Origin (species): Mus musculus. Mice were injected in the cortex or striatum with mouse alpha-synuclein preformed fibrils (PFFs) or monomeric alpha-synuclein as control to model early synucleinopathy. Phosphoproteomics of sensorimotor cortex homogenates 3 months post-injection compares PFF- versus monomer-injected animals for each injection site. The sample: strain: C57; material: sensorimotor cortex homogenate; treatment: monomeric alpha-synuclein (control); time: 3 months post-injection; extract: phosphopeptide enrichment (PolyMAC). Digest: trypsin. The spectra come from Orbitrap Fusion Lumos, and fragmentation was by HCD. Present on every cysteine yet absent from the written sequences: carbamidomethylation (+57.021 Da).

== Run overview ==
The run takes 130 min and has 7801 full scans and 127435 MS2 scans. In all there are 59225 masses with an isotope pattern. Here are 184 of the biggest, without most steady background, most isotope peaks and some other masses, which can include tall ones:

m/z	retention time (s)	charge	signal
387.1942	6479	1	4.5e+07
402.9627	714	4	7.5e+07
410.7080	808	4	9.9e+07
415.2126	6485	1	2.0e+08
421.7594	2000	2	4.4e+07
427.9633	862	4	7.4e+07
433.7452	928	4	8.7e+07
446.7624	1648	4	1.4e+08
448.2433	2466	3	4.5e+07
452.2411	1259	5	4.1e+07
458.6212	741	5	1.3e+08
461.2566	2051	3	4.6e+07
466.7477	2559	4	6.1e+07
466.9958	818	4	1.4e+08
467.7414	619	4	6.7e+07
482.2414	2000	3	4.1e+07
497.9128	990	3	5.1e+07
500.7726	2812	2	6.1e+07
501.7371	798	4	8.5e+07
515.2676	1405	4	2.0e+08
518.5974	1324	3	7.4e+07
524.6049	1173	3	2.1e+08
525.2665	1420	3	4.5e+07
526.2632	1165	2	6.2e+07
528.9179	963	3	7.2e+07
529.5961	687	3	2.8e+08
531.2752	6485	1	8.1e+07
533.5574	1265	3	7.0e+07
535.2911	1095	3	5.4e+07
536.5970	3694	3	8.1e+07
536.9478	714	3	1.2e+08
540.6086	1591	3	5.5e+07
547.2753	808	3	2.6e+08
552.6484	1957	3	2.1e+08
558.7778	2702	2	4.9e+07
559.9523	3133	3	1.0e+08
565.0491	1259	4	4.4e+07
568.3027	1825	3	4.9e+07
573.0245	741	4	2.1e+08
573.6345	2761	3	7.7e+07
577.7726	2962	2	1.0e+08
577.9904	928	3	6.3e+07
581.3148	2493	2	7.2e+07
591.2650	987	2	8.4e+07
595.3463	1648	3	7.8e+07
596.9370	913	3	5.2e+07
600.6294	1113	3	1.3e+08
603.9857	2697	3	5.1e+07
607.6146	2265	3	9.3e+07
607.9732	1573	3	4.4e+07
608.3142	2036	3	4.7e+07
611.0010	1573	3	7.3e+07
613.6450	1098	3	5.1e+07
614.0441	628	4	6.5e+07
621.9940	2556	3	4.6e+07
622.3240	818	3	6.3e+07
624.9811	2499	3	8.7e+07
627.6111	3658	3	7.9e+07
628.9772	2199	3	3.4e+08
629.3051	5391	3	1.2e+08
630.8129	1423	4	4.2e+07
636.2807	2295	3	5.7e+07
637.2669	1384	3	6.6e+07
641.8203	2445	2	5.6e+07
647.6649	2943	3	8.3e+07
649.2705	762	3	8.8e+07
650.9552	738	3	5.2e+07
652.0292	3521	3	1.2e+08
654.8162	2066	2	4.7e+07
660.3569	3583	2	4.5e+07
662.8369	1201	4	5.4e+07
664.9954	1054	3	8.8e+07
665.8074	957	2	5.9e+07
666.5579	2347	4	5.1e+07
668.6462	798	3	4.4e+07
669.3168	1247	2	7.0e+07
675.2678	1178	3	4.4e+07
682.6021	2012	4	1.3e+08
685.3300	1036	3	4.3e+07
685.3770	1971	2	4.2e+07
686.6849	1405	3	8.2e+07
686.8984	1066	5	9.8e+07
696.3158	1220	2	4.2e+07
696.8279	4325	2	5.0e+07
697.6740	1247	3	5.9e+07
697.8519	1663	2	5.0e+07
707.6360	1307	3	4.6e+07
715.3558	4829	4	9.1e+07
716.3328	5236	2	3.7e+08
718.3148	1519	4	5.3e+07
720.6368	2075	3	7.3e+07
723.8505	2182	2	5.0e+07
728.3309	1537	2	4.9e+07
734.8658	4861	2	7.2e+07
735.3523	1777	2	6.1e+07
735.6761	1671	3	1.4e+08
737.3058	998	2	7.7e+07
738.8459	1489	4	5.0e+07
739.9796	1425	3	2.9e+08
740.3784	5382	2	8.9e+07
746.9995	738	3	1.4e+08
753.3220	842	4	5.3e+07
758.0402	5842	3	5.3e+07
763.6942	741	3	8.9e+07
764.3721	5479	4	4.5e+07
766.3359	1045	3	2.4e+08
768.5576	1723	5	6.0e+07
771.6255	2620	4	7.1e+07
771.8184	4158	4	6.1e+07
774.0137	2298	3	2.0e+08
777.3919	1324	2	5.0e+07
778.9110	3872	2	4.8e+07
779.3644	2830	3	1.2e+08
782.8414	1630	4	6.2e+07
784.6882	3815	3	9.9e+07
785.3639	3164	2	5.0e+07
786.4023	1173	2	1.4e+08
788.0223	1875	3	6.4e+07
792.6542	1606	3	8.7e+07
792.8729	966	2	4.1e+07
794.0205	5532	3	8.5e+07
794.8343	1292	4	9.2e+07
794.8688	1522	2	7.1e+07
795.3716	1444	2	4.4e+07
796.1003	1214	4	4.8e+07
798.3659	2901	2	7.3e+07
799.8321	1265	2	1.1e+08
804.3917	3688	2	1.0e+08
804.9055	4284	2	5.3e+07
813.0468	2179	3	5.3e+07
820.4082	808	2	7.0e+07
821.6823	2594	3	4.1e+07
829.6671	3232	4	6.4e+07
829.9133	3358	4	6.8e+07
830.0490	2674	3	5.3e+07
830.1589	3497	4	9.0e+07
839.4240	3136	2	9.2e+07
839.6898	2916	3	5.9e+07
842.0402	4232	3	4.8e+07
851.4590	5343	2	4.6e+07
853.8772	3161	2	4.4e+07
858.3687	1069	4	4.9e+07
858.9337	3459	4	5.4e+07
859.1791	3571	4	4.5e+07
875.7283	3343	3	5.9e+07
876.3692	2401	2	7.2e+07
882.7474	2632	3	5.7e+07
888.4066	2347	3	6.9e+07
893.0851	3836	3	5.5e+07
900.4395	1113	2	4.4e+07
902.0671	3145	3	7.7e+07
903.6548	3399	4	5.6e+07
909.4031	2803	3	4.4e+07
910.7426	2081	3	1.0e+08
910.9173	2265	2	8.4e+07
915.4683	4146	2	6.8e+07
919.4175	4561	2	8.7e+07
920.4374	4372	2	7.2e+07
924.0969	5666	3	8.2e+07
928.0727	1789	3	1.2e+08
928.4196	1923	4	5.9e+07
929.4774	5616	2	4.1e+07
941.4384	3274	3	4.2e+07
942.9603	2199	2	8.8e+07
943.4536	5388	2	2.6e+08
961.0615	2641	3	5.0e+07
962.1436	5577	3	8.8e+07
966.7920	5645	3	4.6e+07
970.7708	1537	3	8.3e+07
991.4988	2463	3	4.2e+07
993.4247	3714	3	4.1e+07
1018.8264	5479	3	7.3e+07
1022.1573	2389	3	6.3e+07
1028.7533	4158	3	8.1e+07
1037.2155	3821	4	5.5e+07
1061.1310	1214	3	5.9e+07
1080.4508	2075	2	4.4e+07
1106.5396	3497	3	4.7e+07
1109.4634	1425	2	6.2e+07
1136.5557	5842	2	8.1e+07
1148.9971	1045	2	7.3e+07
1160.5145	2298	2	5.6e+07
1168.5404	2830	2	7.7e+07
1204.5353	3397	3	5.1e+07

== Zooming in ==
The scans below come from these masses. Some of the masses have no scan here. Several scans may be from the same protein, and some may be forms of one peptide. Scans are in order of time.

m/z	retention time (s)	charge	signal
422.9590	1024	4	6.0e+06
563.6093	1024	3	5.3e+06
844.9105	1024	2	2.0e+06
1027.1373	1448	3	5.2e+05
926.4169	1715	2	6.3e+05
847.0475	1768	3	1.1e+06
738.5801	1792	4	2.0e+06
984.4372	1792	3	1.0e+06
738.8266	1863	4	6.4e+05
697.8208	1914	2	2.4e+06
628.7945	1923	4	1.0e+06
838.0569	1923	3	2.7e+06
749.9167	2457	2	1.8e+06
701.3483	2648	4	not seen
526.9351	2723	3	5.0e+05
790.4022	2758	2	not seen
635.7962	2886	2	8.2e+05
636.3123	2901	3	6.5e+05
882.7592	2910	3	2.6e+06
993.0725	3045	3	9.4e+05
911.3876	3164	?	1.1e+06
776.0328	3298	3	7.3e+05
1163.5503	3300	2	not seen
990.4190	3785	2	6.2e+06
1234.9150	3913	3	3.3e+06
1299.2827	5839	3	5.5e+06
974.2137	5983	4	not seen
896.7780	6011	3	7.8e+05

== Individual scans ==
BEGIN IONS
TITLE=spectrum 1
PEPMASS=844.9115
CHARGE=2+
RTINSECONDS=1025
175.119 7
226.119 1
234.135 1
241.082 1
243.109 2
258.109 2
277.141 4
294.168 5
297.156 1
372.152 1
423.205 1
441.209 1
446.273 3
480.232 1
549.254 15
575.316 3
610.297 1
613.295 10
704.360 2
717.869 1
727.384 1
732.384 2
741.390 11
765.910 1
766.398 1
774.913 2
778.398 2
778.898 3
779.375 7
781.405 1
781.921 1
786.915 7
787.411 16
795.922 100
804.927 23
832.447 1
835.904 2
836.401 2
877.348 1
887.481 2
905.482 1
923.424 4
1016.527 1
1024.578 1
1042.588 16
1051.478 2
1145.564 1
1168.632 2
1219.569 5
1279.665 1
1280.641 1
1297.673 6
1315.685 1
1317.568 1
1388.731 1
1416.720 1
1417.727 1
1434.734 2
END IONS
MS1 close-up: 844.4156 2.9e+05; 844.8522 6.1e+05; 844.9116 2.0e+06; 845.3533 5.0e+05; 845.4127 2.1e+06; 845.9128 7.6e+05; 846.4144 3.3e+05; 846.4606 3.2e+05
Matched peaks:
175.119	y1 +R
446.273	y4 +SLA
575.316	y5 +E
704.360	y6 +E
832.447	y7 +K
1042.588	y9 +PL
294.168	b2 +HR
423.205	b3 +E
480.232	b4 +G
1024.578	y9-H2O
1168.632	y11-H3PO4
1297.673	y12-H3PO4
727.384	y13-H3PO4²⁺
277.141	b2-NH3
549.254	b5-H3PO4
887.481	b8-H3PO4
1016.527	b9-H3PO4
1145.564	b10-H3PO4
1416.720	b13-H3PO4
795.922	prec-H3PO4²⁺
835.904	prec-H2O²⁺
836.401	prec-NH3²⁺
1417.727	b13-H3PO4 13C
Top candidate: HREGS(ph)PLKEESLAR (almost certain)

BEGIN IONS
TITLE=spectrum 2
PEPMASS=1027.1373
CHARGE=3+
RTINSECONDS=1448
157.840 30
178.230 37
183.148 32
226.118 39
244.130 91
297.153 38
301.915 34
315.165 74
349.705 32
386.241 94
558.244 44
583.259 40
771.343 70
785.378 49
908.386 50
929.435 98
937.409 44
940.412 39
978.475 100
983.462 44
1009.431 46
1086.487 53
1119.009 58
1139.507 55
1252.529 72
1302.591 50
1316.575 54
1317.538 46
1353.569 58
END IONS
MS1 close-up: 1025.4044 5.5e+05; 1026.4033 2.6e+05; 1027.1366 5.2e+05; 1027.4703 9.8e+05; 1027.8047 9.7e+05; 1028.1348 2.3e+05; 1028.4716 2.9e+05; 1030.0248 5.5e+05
Matched peaks:
771.343	y8
908.386	y9 +H
1252.529	y12 +TEN
1353.569	y13 +T
244.130	b2 +KD
315.165	b3 +A
785.378	b7
1086.487	b20²⁺
1139.507	y22-NH3²⁺
226.118	b2-H2O
297.153	b3-H2O
Top candidate: KDAVQQDGFNSLNTAHTTENHGTGNHSAQ (highly likely)

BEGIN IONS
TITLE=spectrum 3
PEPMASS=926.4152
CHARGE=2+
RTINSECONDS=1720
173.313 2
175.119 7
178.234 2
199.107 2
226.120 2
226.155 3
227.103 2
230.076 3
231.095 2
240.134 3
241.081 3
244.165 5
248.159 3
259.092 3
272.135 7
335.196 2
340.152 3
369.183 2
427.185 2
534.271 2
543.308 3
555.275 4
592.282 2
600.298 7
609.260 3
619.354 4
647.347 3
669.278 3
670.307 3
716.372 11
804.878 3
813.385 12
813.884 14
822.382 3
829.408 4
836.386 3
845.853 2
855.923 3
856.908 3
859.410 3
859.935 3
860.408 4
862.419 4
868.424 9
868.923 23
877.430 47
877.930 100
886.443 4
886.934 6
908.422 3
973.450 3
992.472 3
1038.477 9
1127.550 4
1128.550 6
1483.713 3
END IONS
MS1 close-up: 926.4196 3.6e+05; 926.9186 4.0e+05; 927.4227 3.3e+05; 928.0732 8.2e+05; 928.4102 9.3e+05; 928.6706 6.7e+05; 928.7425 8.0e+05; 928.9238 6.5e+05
Matched peaks:
248.159	y2 +TK
335.196	y3 +S
555.275	y5 +GY
670.307	y6 +D
1038.477	y9 +PRD
272.135	b2 +RD
534.271	b4 +VY
647.347	b5 +L
716.372	b6-H3PO4
600.298	b10-H3PO4²⁺
669.278	b11-NH3²⁺
619.354	a5
877.430	prec-H3PO4²⁺
Top candidate: RDVYLS(ph)PRDDGYSTK (almost certain)

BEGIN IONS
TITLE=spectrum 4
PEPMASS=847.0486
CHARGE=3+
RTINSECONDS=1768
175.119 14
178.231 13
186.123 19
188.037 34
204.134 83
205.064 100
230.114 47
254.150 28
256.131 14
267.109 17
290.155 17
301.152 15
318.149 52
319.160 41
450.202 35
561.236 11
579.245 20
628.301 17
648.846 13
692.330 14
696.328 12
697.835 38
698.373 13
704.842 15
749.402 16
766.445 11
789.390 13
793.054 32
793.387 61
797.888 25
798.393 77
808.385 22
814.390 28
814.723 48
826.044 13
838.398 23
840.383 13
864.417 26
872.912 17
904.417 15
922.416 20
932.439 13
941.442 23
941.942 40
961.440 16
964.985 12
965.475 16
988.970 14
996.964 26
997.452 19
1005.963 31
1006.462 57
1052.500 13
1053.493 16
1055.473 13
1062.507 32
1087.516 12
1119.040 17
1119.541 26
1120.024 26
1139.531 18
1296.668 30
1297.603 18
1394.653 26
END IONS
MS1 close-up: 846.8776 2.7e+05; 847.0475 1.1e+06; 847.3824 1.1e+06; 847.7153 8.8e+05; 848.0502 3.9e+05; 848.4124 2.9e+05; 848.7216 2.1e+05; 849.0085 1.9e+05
Matched peaks:
204.134	y2 +GK
319.160	y3 +D
450.202	y4 +M
579.245	y5 +E
692.330	y6 +I
922.416	y8 +TE
205.064	b2 +GM(ox)
318.149	b3 +I
186.123	y2-H2O
301.152	y3-H2O
561.236	y5-H2O
904.417	y8-H2O
1119.541	y10-H3PO4
808.385	y15-H3PO4²⁺
872.912	y16-H3PO4²⁺
941.442	y17-H3PO4²⁺
1005.963	y18-H3PO4²⁺
1062.507	y19-H3PO4²⁺
1119.040	y20-H3PO4²⁺
254.150	b3-CH4SO
696.328	b13-H3PO4²⁺
290.155	a3
814.390	prec-H3PO4³⁺
814.723	prec-H3PO4³⁺ 13C
941.942	y17-H3PO4²⁺ 13C
1006.462	y18-H3PO4²⁺ 13C
Top candidate: GM(ox)IIEHEGDRPAS(ph)KTEIEMDGK (highly likely); GM(ox)IIEHEGDRPASKT(ph)EIEMDGK (less likely)
These differ only in where the modification sits.

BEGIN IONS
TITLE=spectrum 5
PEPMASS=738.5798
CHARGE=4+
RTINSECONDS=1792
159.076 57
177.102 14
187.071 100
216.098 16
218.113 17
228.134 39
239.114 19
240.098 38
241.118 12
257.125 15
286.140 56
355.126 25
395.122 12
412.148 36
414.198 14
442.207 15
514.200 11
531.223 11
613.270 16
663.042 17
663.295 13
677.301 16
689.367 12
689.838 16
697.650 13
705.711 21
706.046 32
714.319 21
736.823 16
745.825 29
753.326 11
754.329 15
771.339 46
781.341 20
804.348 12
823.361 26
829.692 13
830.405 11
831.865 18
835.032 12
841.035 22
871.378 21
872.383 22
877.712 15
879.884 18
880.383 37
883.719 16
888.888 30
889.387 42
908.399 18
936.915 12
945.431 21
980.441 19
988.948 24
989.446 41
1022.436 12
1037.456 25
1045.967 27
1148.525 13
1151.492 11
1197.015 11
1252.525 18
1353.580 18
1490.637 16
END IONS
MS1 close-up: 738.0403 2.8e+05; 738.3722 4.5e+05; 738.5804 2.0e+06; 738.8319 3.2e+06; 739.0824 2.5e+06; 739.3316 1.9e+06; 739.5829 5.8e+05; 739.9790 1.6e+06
Against scan 2, this peptide measures about 128.10 Da lighter. Shared peaks include that scan's y8, y9, y12 and y13. Shifted by that mass: scan 2's b3 to 187.071 (b2 here).
Matched peaks:
218.113	y2 +AQ
442.207	y4 +HS
613.270	y6 +GN
771.339	y8 +GT
908.399	y9 +H
1022.436	y10 +N
1151.492	y11 +E
1252.525	y12 +T
1353.580	y13 +T
677.301	y13²⁺
1490.637	y14 +H
745.825	y14²⁺
781.341	y15²⁺ +A
831.865	y16²⁺ +T
888.888	y17²⁺ +N
945.431	y18²⁺ +L
988.948	y19²⁺ +S
1045.967	y20²⁺ +N
697.650	y20³⁺
889.387	y25³⁺
187.071	b2 +DA
286.140	b3 +V
414.198	b4 +Q
753.326	y8-H2O
736.823	y14-H2O²⁺
823.361	y16-NH3²⁺
879.884	y17-H2O²⁺
880.383	y17-NH3²⁺
936.915	y18-NH3²⁺
980.441	y19-NH3²⁺
1037.456	y20-NH3²⁺
1197.015	y23-NH3²⁺
159.076	a2
216.098	int. NT
228.134	int. VQ
239.114	int. HT
257.125	int. QQ
989.446	y19²⁺ 13C
Top candidate: DAVQQDGFNSLNTAHTTENHGTGNHSAQ (almost certain)

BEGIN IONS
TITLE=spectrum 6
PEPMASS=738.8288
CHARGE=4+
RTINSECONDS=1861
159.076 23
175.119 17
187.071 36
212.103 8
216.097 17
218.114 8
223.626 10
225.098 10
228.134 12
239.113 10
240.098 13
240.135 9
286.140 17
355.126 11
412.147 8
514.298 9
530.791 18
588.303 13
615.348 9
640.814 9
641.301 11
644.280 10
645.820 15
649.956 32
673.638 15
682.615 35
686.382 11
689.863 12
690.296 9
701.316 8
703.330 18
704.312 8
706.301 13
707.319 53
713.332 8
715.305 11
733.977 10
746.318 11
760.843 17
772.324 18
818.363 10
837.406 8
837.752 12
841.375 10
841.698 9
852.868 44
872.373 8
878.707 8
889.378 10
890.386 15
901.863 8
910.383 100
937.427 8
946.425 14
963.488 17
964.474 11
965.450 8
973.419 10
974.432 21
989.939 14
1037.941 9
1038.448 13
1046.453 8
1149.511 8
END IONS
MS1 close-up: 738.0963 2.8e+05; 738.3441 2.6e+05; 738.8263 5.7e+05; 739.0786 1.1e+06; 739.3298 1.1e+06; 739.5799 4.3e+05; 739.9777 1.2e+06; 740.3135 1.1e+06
Relative to scan 5, this peptide measures about 1.00 Da heavier. Shared peaks include scan 5's b2, b3 and y2. Moved by the same mass, divided by the ion's charge: that scan's y8 to 772.324, y14²⁺ to 746.318, y17²⁺ to 889.378, y20²⁺ to 1046.453.
Matched peaks:
218.114	y2 +AQ
715.305	y7
772.324	y8 +G
746.318	y14²⁺
889.378	y17²⁺ +NTA
1046.453	y20²⁺ +NSL
946.425	y27³⁺
187.071	b2 +DA
286.140	b3 +V
965.450	b18²⁺
1037.941	y20-NH3²⁺
841.375	b16-H2O²⁺
159.076	a2
1038.448	y20-NH3²⁺ 13C
Top candidate: DAVQQDGFNSLNTAHTTENHGTGN(deam)HSAQ (more likely than not); DAVQQDGFNSLNTAHTTENHGTGNHSAQ(deam) (less likely)
These differ only in where the modification sits.

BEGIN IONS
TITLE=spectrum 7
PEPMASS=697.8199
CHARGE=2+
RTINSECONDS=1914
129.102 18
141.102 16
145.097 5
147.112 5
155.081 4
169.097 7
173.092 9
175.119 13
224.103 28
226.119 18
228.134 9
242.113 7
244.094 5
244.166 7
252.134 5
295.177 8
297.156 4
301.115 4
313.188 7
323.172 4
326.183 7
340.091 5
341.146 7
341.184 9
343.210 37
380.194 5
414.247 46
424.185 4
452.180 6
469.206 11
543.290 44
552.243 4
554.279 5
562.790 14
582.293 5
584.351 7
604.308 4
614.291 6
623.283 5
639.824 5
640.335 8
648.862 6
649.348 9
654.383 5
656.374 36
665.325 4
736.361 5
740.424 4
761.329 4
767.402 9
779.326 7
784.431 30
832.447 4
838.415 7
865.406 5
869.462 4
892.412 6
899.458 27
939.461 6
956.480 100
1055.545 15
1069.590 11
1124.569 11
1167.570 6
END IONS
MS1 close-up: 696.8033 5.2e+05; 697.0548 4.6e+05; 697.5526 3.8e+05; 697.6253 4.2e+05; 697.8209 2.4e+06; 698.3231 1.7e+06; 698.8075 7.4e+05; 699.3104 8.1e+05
Matched peaks:
175.119	y1 +R
343.210	y3 +PA
414.247	y4 +A
543.290	y5 +E
656.374	y6 +L
784.431	y7 +Q
899.458	y8 +D
956.480	y9 +G
1055.545	y10 +V
173.092	b2 +AT
340.091	b3 +S(ph)
326.183	y3-NH3
767.402	y7-NH3
939.461	y9-NH3
1124.569	y11-H3PO4
562.790	y11-H3PO4²⁺
155.081	b2-H2O
242.113	b3-H3PO4
341.184	b4-H3PO4
145.097	a2
141.102	int. AP-CO
169.097	int. AP
244.094	int. DQ
301.115	int. GDQ
Top candidate: ATS(ph)VGDQLEAPAR (almost certain)

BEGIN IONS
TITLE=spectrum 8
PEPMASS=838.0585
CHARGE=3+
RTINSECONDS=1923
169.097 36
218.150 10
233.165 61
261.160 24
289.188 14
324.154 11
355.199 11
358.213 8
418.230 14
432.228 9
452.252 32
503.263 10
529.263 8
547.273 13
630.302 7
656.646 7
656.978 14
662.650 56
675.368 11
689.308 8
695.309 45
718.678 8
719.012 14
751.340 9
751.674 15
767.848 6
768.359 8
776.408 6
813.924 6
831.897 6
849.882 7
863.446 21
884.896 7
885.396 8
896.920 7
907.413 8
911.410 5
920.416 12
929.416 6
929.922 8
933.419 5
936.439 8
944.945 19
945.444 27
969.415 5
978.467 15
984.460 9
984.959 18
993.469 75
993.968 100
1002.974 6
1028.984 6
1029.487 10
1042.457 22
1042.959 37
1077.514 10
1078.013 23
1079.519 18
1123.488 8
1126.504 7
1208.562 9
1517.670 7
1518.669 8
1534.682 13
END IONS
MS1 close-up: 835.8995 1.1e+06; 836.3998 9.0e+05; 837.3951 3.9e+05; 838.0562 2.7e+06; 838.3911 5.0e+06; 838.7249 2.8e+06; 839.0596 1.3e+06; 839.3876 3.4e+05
Matched peaks:
218.150	y2 +AK
289.188	y3 +A
418.230	y4 +E
547.273	y5 +E
675.368	y6 +K
863.446	y8 +ST
432.228	y8²⁺
978.467	y9 +D
1079.519	y10 +T
1208.562	y11 +E
1042.457	y18²⁺
1126.504	y20²⁺ +PA
751.340	y20³⁺
261.160	b2 +LF
358.213	b3 +P
1534.682	b13
767.848	b13²⁺
529.263	y5-H2O
831.897	y15-H3PO4²⁺
944.945	y17-H3PO4²⁺
993.469	y18-H3PO4²⁺
1028.984	y19-H3PO4²⁺
1077.514	y20-H3PO4²⁺
1029.487	b9-H2O
1517.670	b13-NH3
233.165	a2
169.097	int. PA
324.154	int. PPE
355.199	int. PEK
452.252	int. PPEK
751.674	y20³⁺ 13C
945.444	y17-H3PO4²⁺ 13C
993.968	y18-H3PO4²⁺ 13C
1042.959	y18²⁺ 13C
1078.013	y20-H3PO4²⁺ 13C
1518.669	b13-NH3 13C
Top candidate: LFPAPPEKS(ph)QEETDSTKEEAAK (almost certain)

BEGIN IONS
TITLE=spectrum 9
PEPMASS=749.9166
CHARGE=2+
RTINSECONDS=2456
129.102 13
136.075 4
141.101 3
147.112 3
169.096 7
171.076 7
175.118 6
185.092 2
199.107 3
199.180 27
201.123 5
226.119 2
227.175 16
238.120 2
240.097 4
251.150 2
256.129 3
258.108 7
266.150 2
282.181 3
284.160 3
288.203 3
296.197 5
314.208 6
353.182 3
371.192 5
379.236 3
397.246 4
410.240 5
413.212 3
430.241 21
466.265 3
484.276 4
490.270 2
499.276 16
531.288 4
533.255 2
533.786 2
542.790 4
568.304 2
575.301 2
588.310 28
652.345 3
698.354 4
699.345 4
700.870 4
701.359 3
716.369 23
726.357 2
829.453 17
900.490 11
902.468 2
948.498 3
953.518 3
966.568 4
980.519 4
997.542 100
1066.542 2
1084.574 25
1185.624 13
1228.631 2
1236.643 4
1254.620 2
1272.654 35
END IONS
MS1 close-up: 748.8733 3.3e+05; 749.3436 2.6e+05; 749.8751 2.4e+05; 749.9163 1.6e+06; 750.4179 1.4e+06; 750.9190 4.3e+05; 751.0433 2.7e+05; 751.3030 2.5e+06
Matched peaks:
175.118	y1 +R
430.241	y4 +PAS
531.288	y5 +T
588.310	y6 +G
716.369	y7 +Q
829.453	y8 +L
900.490	y9 +A
997.542	y10 +P
499.276	y10²⁺
1084.574	y11 +S
542.790	y11²⁺
1185.624	y12 +T
1272.654	y13 +S
227.175	b2 +LL
314.208	b3 +S
413.212	y4-NH3
698.354	y7-H2O
699.345	y7-NH3
980.519	y10-NH3
490.270	y10-H2O²⁺
533.786	y11-H2O²⁺
296.197	b3-H2O
397.246	b4-H2O
484.276	b5-H2O
199.180	a2
141.101	int. PA-CO
169.096	int. PA
185.092	int. SP
199.107	int. TP
201.123	int. LS
238.120	int. SPA-H2O
256.129	int. SPA
282.181	int. PAL
410.240	int. PALQ
Top candidate: LLSTSPALQGTPASR (almost certain)

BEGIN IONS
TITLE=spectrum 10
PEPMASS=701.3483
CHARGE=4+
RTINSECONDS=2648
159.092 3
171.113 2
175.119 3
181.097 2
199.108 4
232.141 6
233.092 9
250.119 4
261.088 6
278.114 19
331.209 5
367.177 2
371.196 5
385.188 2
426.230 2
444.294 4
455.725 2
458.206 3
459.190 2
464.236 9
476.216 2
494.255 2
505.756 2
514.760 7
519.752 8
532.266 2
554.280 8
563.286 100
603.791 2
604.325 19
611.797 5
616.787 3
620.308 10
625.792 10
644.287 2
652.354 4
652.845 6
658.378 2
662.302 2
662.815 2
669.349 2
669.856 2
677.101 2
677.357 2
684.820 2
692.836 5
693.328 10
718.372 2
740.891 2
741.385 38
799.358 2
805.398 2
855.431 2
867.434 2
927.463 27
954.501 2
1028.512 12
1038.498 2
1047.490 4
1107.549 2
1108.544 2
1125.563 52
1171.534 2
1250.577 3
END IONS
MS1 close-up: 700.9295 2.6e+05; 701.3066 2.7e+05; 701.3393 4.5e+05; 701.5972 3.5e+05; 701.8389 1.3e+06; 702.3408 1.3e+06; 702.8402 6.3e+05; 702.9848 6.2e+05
Matched peaks:
604.325	y6
718.372	y7 +N
855.431	y8 +H
954.501	y9 +V
740.891	y14²⁺
494.255	y14³⁺
805.398	y15²⁺ +E
927.463	y17²⁺ +LM
1250.577	y23-H2O²⁺
426.230	b8-H3PO4²⁺
Top candidate: RKS(ph)SSSVHLMEPQTTVVHNATDGIK (less likely); RKSSS(ph)SVHLMEPQTTVVHNATDGIK (less likely); RKSSSS(ph)VHLMEPQTTVVHNATDGIK (less likely); RKSS(ph)SSVHLMEPQTTVVHNATDGIK (less likely)
These differ only in where the modification sits.
Probably mixed in: YNPTWHCIVGR, 2+, precursor 701.84. Ions: y1 175.119, y2 232.141, b2 278.114, y3 331.209, y4 444.294, y9 1125.563, b9 1171.534

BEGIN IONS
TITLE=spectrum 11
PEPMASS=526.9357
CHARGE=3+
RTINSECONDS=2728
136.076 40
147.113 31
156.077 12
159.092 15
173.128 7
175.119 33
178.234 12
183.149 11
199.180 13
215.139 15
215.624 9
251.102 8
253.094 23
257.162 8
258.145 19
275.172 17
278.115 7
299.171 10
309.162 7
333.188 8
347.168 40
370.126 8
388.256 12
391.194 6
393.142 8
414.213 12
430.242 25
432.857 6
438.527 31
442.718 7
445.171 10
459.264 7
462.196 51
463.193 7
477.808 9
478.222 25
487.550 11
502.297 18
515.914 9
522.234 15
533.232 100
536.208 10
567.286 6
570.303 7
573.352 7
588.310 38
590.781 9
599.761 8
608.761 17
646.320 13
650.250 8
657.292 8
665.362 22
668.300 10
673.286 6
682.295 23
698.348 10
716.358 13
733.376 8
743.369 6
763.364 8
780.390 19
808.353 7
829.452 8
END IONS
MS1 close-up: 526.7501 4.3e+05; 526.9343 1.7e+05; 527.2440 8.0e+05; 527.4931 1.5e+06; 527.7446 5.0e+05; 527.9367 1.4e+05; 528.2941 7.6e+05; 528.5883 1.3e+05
Relative to scan 9, the neutral mass is about 79.97 Da heavier. Shared peaks include that scan's y1, y4, y6 and y8.
Matched peaks:
175.119	y1 +R
333.188	y3 +AS
430.242	y4 +P
215.624	y4²⁺
588.310	y6 +GT
829.452	y8 +LQ
570.303	y6-H2O
668.300	y13-NH3²⁺
199.180	a2
Top candidate: LLSTS(ph)PALQGTPASR (about even); LLS(ph)TSPALQGTPASR (less likely); LLST(ph)SPALQGTPASR (less likely)
These differ only in where the modification sits.

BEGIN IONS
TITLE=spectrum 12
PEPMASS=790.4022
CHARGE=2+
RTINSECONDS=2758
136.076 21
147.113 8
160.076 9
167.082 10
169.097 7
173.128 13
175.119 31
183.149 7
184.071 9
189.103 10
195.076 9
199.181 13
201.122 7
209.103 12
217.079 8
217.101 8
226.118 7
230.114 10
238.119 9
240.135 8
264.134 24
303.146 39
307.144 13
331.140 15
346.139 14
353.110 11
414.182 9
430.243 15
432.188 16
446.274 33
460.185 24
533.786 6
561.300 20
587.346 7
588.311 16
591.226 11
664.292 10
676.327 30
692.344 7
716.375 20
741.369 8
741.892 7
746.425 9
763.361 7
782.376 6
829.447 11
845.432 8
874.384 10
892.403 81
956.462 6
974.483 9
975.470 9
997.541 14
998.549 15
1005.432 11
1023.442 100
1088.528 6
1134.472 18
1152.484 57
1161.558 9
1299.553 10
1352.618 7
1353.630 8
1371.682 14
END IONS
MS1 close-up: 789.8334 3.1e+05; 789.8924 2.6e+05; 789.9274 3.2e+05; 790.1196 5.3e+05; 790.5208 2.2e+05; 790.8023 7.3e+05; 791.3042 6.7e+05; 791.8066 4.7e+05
Matched peaks:
175.119	y1 +R
430.243	y4 +PAS
588.311	y6 +GT
716.375	y7 +Q
829.447	y8 +L
997.541	y10 +PA
1352.618	y13 +STS(ph)
533.786	y11-H3PO4²⁺
199.181	a2
998.549	y10 13C
1353.630	y13 13C
Top candidate: LLSTS(ph)PALQGTPASR selected as M+1 (highly likely)

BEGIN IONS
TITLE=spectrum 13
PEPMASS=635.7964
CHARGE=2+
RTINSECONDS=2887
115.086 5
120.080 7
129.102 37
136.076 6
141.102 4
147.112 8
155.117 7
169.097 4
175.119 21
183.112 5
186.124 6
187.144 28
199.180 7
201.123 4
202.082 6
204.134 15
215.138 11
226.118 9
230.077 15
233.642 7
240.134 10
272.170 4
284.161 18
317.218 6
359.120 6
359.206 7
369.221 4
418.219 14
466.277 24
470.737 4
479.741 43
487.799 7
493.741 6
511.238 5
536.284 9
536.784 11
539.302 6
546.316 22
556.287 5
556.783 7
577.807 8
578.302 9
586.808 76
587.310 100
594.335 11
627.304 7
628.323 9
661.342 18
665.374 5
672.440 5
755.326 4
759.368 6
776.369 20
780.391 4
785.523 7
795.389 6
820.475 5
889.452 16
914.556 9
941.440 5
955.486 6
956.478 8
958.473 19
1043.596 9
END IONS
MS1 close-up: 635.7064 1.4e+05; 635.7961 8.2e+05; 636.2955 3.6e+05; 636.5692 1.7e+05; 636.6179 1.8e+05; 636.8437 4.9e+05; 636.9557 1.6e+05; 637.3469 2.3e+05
Matched peaks:
175.119	y1 +R
418.219	y3 +GW
546.316	y4 +K
661.342	y5 +D
776.369	y6 +D
889.452	y7 +L
215.138	b2 +TL
958.473	y8-H3PO4
479.741	y8-H3PO4²⁺
536.284	y9-H3PO4²⁺
284.161	b3-H3PO4
627.304	b6-H3PO4
187.144	a2
586.808	prec-H3PO4²⁺
186.124	int. KG
536.784	y9-H3PO4²⁺ 13C
587.310	prec-H3PO4²⁺ 13C
Top candidate: TLS(ph)LDDKGWR (almost certain)

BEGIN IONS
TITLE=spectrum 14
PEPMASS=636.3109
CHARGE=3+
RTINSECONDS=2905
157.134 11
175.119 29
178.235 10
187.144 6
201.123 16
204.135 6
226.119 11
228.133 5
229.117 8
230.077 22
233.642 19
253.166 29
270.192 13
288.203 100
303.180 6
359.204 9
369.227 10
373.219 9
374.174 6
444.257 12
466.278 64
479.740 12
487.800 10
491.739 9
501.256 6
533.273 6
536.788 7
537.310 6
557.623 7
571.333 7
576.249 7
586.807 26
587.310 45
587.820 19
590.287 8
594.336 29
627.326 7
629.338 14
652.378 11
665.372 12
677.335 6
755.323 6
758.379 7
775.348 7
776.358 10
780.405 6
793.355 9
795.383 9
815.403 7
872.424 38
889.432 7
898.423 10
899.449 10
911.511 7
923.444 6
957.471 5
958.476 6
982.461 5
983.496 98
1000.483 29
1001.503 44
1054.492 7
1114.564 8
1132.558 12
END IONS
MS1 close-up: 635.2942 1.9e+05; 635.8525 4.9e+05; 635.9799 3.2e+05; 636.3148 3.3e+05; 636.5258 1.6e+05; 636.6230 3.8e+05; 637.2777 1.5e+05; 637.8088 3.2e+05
Matched peaks:
175.119	y1 +R
373.219	y3 +PT
444.257	y4 +A
629.338	y6 +GQ
758.379	y7 +E
815.403	y8 +G
872.424	y9 +G
1000.483	y10 +Q
229.117	b2 +EV
793.355	b7
491.739	y10-H2O²⁺
374.174	b3-H2O
775.348	b7-H2O
201.123	a2
776.358	b7-H2O 13C
Top candidate: EVYMGNVIQGGEGQAPTR selected as M+1 (highly likely)

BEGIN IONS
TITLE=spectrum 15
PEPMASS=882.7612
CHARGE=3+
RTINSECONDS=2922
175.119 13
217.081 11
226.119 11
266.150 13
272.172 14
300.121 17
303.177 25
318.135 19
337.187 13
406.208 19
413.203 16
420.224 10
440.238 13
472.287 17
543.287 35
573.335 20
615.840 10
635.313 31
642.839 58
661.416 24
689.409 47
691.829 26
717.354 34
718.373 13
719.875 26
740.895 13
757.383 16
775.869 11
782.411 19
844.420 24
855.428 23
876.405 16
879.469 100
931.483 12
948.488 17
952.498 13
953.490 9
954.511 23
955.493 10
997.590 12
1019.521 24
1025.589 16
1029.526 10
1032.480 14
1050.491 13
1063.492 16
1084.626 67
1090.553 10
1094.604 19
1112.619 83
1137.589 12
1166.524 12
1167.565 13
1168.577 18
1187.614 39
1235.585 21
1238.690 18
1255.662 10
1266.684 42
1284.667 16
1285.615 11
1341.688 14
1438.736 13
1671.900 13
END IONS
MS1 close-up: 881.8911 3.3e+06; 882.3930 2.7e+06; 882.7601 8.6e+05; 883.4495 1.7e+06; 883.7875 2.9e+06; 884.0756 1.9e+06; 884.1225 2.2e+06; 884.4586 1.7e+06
Matched peaks:
718.373	y7
855.428	y8 +H
954.511	y9 +V
1255.662	y12 +TTV
740.895	y14²⁺ +PQ
1137.589	y11-NH3
1167.565	y22-NH3²⁺
Top candidate: KS(ph)SSSVHLMEPQTTVVHNATDGIK (less likely); KSSSS(ph)VHLMEPQTTVVHNATDGIK (less likely); KSSS(ph)SVHLMEPQTTVVHNATDGIK (less likely); KSS(ph)SSVHLMEPQTTVVHNATDGIK (less likely)
These differ only in where the modification sits.

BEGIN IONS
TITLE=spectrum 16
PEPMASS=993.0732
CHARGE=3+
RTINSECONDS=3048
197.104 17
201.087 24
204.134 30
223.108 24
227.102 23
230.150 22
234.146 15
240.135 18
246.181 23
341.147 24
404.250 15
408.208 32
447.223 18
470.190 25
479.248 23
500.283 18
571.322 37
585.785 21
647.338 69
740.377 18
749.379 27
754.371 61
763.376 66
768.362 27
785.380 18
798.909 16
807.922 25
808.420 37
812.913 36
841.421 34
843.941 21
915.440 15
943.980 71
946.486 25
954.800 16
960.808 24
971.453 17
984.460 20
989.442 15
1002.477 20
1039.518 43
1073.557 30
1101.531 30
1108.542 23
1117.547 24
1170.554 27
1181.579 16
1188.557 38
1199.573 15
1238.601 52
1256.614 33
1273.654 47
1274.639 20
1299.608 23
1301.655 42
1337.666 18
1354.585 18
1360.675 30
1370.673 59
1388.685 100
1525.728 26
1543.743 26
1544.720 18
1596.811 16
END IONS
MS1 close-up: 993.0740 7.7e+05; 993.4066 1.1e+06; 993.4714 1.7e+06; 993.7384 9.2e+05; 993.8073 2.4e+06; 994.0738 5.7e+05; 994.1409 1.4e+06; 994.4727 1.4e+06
Matched peaks:
246.181	y2 +KV
1002.477	y8-H2O
1525.728	y13-H3PO4
763.376	y13-H3PO4²⁺
223.108	a2
Top candidate: YSDTTDSDPENEPFDEDQHS(ph)QITKV (about even); YSDTTDSDPENEPFDEDQHSQIT(ph)KV (less likely)
These differ only in where the modification sits.

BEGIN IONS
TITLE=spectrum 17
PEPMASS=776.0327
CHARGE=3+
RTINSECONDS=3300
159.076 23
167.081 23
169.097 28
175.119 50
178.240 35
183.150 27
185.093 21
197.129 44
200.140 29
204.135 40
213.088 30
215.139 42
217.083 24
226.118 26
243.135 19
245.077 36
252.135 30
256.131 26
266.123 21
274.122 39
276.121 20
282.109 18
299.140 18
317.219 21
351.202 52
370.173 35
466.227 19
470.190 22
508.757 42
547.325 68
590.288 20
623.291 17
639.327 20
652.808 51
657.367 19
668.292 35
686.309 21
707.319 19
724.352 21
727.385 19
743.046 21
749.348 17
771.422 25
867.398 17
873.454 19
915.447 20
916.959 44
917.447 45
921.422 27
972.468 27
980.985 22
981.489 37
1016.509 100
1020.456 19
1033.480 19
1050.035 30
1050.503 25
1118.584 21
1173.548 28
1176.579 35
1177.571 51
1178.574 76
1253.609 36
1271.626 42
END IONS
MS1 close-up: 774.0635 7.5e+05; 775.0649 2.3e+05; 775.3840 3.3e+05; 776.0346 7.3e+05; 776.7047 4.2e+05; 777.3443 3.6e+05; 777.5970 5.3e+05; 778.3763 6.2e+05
Matched peaks:
204.135	y2 +GK
351.202	y3 +F
547.325	y5 +PV
1016.509	y9
508.757	y9²⁺
1271.626	y12 +PGT
245.077	b2 +ED
1253.609	y12-H2O
668.292	b7-H2O
217.083	a2
256.131	int. PGT
370.173	int. PGSQ
470.190	int. PDEQ
Top candidate: EDSPLGSPGSQPGTPDEQPVFGK (highly likely)

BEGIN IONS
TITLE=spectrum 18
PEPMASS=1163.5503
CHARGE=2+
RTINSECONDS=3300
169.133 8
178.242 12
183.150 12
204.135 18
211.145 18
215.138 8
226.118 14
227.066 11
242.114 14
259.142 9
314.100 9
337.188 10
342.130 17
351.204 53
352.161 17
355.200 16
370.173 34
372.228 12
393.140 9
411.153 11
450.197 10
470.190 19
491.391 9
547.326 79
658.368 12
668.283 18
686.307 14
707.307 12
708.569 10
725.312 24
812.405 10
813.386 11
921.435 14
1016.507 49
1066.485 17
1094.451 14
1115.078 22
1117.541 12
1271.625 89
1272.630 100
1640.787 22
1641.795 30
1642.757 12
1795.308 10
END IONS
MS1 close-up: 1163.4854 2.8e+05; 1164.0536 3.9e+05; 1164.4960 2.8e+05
The same neutral mass as scan 17, in a different charge state and at about the same time. The peaks in common include scan 17's y2, y3, y5, y9 and y12.
Matched peaks:
204.135	y2 +GK
351.204	y3 +F
547.326	y5 +PV
1016.507	y9
1117.541	y10 +T
1271.625	y12 +PG
1640.787	y16
686.307	b7
658.368	y6-NH3
227.066	b2-H2O
314.100	b3-H2O
411.153	b4-H2O
668.283	b7-H2O
183.150	int. PL-CO
211.145	int. PL
226.118	int. QP
242.114	int. GSP
342.130	int. PDE
355.200	int. SPLG
370.173	int. PGSQ
470.190	int. PDEQ
1272.630	y12 13C
1641.795	y16 13C
Top candidate: EDSPLGSPGSQPGTPDEQPVFGK (highly likely)

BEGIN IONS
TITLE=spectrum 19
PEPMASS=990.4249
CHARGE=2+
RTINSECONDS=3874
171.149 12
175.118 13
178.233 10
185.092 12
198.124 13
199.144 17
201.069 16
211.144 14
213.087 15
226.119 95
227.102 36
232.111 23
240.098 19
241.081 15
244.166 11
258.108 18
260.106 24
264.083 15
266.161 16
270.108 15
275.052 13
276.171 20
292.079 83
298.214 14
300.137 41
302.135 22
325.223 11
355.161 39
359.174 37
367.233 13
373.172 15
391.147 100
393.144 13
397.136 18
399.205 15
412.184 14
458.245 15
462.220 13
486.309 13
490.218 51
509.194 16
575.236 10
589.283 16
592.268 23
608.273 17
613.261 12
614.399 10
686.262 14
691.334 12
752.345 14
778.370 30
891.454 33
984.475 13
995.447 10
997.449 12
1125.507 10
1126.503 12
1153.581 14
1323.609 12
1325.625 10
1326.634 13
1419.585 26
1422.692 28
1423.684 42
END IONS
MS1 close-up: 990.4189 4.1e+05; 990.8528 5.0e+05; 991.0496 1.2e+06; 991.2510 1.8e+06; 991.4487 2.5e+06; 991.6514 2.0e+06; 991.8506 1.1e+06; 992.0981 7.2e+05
Matched peaks:
175.118	y1 +R
592.268	y5
691.334	y6 +V
778.370	y7 +S
891.454	y8 +L
1153.581	y10 +YV
1325.625	y12 +GD
1422.692	y13 +P
391.147	b4
575.236	y5-NH3
270.108	int. PGD
1326.634	y12 13C
1423.684	y13 13C
Top candidate: DSSTS(ph)PGDYVLSVSENSR (more likely than not); DSST(ph)SPGDYVLSVSENSR (less likely)
These differ only in where the modification sits.

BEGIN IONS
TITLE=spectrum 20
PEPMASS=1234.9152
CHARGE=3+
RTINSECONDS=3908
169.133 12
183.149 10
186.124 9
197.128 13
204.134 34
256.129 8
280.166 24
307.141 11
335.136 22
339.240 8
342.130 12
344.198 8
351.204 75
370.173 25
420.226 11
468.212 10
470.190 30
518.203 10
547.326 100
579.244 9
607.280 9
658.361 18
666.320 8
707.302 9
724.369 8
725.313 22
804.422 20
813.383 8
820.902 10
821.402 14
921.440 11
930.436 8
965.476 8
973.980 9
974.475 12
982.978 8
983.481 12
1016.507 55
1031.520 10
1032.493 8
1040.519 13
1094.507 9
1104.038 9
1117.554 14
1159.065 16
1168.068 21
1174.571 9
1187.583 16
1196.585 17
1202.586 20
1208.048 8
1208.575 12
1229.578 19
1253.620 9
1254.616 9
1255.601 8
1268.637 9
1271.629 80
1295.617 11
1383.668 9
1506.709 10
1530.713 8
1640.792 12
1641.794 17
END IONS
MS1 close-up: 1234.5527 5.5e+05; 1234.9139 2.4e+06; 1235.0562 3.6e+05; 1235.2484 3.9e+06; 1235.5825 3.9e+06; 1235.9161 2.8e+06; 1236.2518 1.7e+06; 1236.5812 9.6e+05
Matched peaks:
204.134	y2 +GK
351.204	y3 +F
547.326	y5 +PV
804.422	y7 +EQ
1016.507	y9 +PD
1117.554	y10 +T
1174.571	y11 +G
1271.629	y12 +P
1640.792	y16
820.902	y16²⁺
186.124	y2-H2O
658.361	y6-NH3
1253.620	y12-H2O
982.978	b19-H3PO4²⁺
1208.048	b23-NH3²⁺
169.133	int. PV-CO
197.128	int. PV
256.129	int. PGT
339.240	int. PLK
342.130	int. PDE
344.198	int. PVF
370.173	int. PGSQ
468.212	int. PGTPD
470.190	int. PDEQ
821.402	y16²⁺ 13C
983.481	b19-H3PO4²⁺ 13C
1254.616	y12-H2O 13C
1641.794	y16 13C
Top candidate: EGS(ph)PLKEESLAREDSPLGSPGSQPGTPDEQPVFGK (about even); EGSPLKEESLAREDS(ph)PLGSPGSQPGTPDEQPVFGK (less likely); EGSPLKEESLAREDSPLGS(ph)PGSQPGTPDEQPVFGK (less likely); EGSPLKEES(ph)LAREDSPLGSPGSQPGTPDEQPVFGK (less likely)
These differ only in where the modification sits.

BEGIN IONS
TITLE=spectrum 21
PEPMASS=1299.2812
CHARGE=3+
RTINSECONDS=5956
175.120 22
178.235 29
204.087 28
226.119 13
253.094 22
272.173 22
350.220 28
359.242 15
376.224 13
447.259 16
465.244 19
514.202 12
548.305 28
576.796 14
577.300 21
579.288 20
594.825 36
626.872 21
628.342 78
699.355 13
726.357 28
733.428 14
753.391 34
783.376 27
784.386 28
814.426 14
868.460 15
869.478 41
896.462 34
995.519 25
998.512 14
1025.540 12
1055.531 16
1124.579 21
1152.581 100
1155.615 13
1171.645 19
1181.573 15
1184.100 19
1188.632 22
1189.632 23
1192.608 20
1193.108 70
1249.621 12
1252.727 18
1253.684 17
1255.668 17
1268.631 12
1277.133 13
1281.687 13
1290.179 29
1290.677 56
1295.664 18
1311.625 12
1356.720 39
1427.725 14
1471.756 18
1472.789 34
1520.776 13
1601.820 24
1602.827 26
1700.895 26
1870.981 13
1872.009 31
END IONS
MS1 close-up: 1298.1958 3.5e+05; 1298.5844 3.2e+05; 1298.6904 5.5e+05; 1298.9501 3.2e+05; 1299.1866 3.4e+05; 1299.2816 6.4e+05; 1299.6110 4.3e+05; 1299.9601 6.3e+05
Matched peaks:
175.120	y1 +R
359.242	y3 +AL
628.342	y6 +PGD
814.426	y7 +W
998.512	y9 +PS
1055.531	y10 +G
1152.581	y11 +P
576.796	y11²⁺
1520.776	y15-H3PO4
577.300	y11²⁺ 13C
Top candidate: TLYEEAEEASDISQQVANLAIS(ph)PTTPGPSWPGDALR selected as M+2 (less likely); T(ph)LYEEAEEASDISQQVANLAISPTTPGPSWPGDALR selected as M+2 (less likely); TLYEEAEEAS(ph)DISQQVANLAISPTTPGPSWPGDALR selected as M+2 (less likely); TLY(ph)EEAEEASDISQQVANLAISPTTPGPSWPGDALR selected as M+2 (less likely)
These differ only in where the modification sits.

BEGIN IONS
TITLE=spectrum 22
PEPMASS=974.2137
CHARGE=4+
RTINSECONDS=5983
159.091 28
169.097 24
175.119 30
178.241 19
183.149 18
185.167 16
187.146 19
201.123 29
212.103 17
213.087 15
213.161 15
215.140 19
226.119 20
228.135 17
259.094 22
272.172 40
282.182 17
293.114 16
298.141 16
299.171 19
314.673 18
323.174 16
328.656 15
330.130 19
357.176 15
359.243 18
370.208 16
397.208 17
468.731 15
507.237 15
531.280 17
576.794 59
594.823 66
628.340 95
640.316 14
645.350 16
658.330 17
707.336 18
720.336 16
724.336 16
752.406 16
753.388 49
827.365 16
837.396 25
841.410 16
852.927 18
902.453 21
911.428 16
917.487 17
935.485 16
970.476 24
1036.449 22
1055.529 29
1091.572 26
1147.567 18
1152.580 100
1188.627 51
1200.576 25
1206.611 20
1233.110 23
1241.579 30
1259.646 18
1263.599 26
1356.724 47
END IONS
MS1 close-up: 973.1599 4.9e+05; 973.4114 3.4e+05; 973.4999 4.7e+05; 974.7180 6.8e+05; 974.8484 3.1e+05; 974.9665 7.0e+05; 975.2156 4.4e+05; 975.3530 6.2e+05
Matched peaks:
175.119	y1 +R
359.243	y3 +AL
531.280	y5 +GD
628.340	y6 +P
314.673	y6²⁺
1055.529	y10
1152.580	y11 +P
576.794	y11²⁺
215.140	b2 +TL
507.237	b4 +YE
707.336	b6 +EA
1036.449	b9 +EEA
852.927	y17-H3PO4²⁺
1263.599	y24-NH3²⁺
187.146	a2
299.171	int. QVA
330.130	int. EEA
357.176	int. TTPG
370.208	int. ANLA
397.208	int. PTTP
159.091	imm. W
Top candidate: TLYEEAEEASDISQQVANLAIS(ph)PTTPGPSWPGDALR (about even); TLYEEAEEASDIS(ph)QQVANLAISPTTPGPSWPGDALR (less likely); TLYEEAEEAS(ph)DISQQVANLAISPTTPGPSWPGDALR (less likely)
These differ only in where the modification sits.

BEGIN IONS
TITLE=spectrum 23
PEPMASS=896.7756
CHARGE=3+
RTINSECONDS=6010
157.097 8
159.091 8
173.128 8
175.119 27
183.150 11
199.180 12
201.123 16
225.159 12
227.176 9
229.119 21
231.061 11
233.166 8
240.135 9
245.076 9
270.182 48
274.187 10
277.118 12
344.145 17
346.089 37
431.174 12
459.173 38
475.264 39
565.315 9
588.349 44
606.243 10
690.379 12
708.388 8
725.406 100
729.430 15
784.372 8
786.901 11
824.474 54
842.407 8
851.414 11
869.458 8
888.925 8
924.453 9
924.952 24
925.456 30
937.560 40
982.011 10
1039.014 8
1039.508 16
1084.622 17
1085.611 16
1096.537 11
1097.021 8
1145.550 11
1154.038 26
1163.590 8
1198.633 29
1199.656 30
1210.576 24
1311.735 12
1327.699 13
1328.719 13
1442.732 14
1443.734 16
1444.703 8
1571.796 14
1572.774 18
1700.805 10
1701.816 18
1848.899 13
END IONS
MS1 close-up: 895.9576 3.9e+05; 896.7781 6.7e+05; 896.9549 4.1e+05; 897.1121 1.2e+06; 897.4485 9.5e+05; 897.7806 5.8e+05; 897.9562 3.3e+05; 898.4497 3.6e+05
Matched peaks:
175.119	y1 +R
274.187	y2 +V
475.264	y4 +SN
588.349	y5 +L
725.406	y6 +H
824.474	y7 +V
937.560	y8 +L
1084.622	y9 +F
1327.699	y11 +EN
1442.732	y12 +D
1571.796	y13 +E
1700.805	y14 +E
924.453	y15²⁺ +F
157.097	b2 +VG
270.182	b3 +I
708.388	y6-NH3
842.407	y14-NH3²⁺
173.128	int. LS-CO
199.180	int. II-CO
201.123	int. LS
227.176	int. II
229.119	int. ID
231.061	int. DD
245.076	int. ED
277.118	int. FE
344.145	int. IDD
346.089	int. DDD
459.173	int. IDDD
1443.734	y12 13C
1701.816	y14 13C
Top candidate: VGIIDDDIFEEDENFLVHLSNVR (almost certain)

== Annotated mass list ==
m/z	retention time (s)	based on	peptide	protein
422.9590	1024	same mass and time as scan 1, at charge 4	HREGS(ph)PLKEESLAR	Ermn
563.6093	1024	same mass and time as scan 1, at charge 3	HREGS(ph)PLKEESLAR	Ermn
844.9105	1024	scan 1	HREGS(ph)PLKEESLAR	Ermn
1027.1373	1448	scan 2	KDAVQQDGFNSLNTAHTTENHGTGNHSAQ	Ppp3cb
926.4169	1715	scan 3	RDVYLS(ph)PRDDGYSTK	Rbmx (or a close relative)
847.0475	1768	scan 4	GM(ox)IIEHEGDRPAS(ph)KTEIEMDGK (site uncertain)	Sodium/calcium exchanger 1 (Q9ET74)
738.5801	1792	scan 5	DAVQQDGFNSLNTAHTTENHGTGNHSAQ	Ppp3cb
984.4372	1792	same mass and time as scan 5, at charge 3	DAVQQDGFNSLNTAHTTENHGTGNHSAQ	Ppp3cb
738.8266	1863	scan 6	DAVQQDGFNSLNTAHTTENHGTGN(deam)HSAQ (site uncertain)	Ppp3cb
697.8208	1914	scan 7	ATS(ph)VGDQLEAPAR	Pten
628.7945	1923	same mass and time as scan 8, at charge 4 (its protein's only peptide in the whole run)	LFPAPPEKS(ph)QEETDSTKEEAAK	Scg3 (rests on one peptide)
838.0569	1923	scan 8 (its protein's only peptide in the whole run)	LFPAPPEKS(ph)QEETDSTKEEAAK	Scg3 (rests on one peptide)
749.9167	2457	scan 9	LLSTSPALQGTPASR	Ncdn
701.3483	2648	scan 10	RKS(ph)SSSVHLMEPQTTVVHNATDGIK (site uncertain)	Camk2g
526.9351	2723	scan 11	LLSTS(ph)PALQGTPASR (site uncertain)	Ncdn
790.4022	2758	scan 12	LLSTS(ph)PALQGTPASR selected as M+1	Ncdn
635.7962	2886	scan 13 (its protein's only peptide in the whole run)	TLS(ph)LDDKGWR	Inpp5e (rests on one peptide)
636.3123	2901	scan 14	EVYMGNVIQGGEGQAPTR selected as M+1	Acat1
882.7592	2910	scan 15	KS(ph)SSSVHLMEPQTTVVHNATDGIK (only a guess)	Camk2g, if the peptide is right
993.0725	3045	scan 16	YSDTTDSDPENEPFDEDQHS(ph)QITKV (only a guess)	Pten, if the peptide is right
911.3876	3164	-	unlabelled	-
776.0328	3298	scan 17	EDSPLGSPGSQPGTPDEQPVFGK	Ermn
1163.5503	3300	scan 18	EDSPLGSPGSQPGTPDEQPVFGK	Ermn
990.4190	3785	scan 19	DSSTS(ph)PGDYVLSVSENSR (site uncertain)	Crk
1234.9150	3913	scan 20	EGS(ph)PLKEESLAREDSPLGSPGSQPGTPDEQPVFGK (site uncertain)	Ermn
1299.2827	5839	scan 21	TLYEEAEEASDISQQVANLAIS(ph)PTTPGPSWPGDALR selected as M+2 (only a guess)	Ncdn, if the peptide is right
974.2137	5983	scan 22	TLYEEAEEASDISQQVANLAIS(ph)PTTPGPSWPGDALR (only a guess)	Ncdn, if the peptide is right
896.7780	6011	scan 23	VGIIDDDIFEEDENFLVHLSNVR	Sodium/calcium exchanger 1 (Q9ET74)

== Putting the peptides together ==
- Scans 1, 17, 18 and 20: 3 peptides of Ermin (Ermn, Q5EBJ4). These scans cover residues 207-243 of its 281 residues.
- Scans 2, 5 and 6: 2 peptides of Serine/threonine-protein phosphatase 2B catalytic subunit beta isoform (Ppp3cb, P48453). These scans cover residues 497-525 of its 525 residues.
- Scans 4 and 23: 2 peptides of Sodium/calcium exchanger 1 (Q9ET74). These scans cover residues 270-291 and 474-496 of its 600 residues.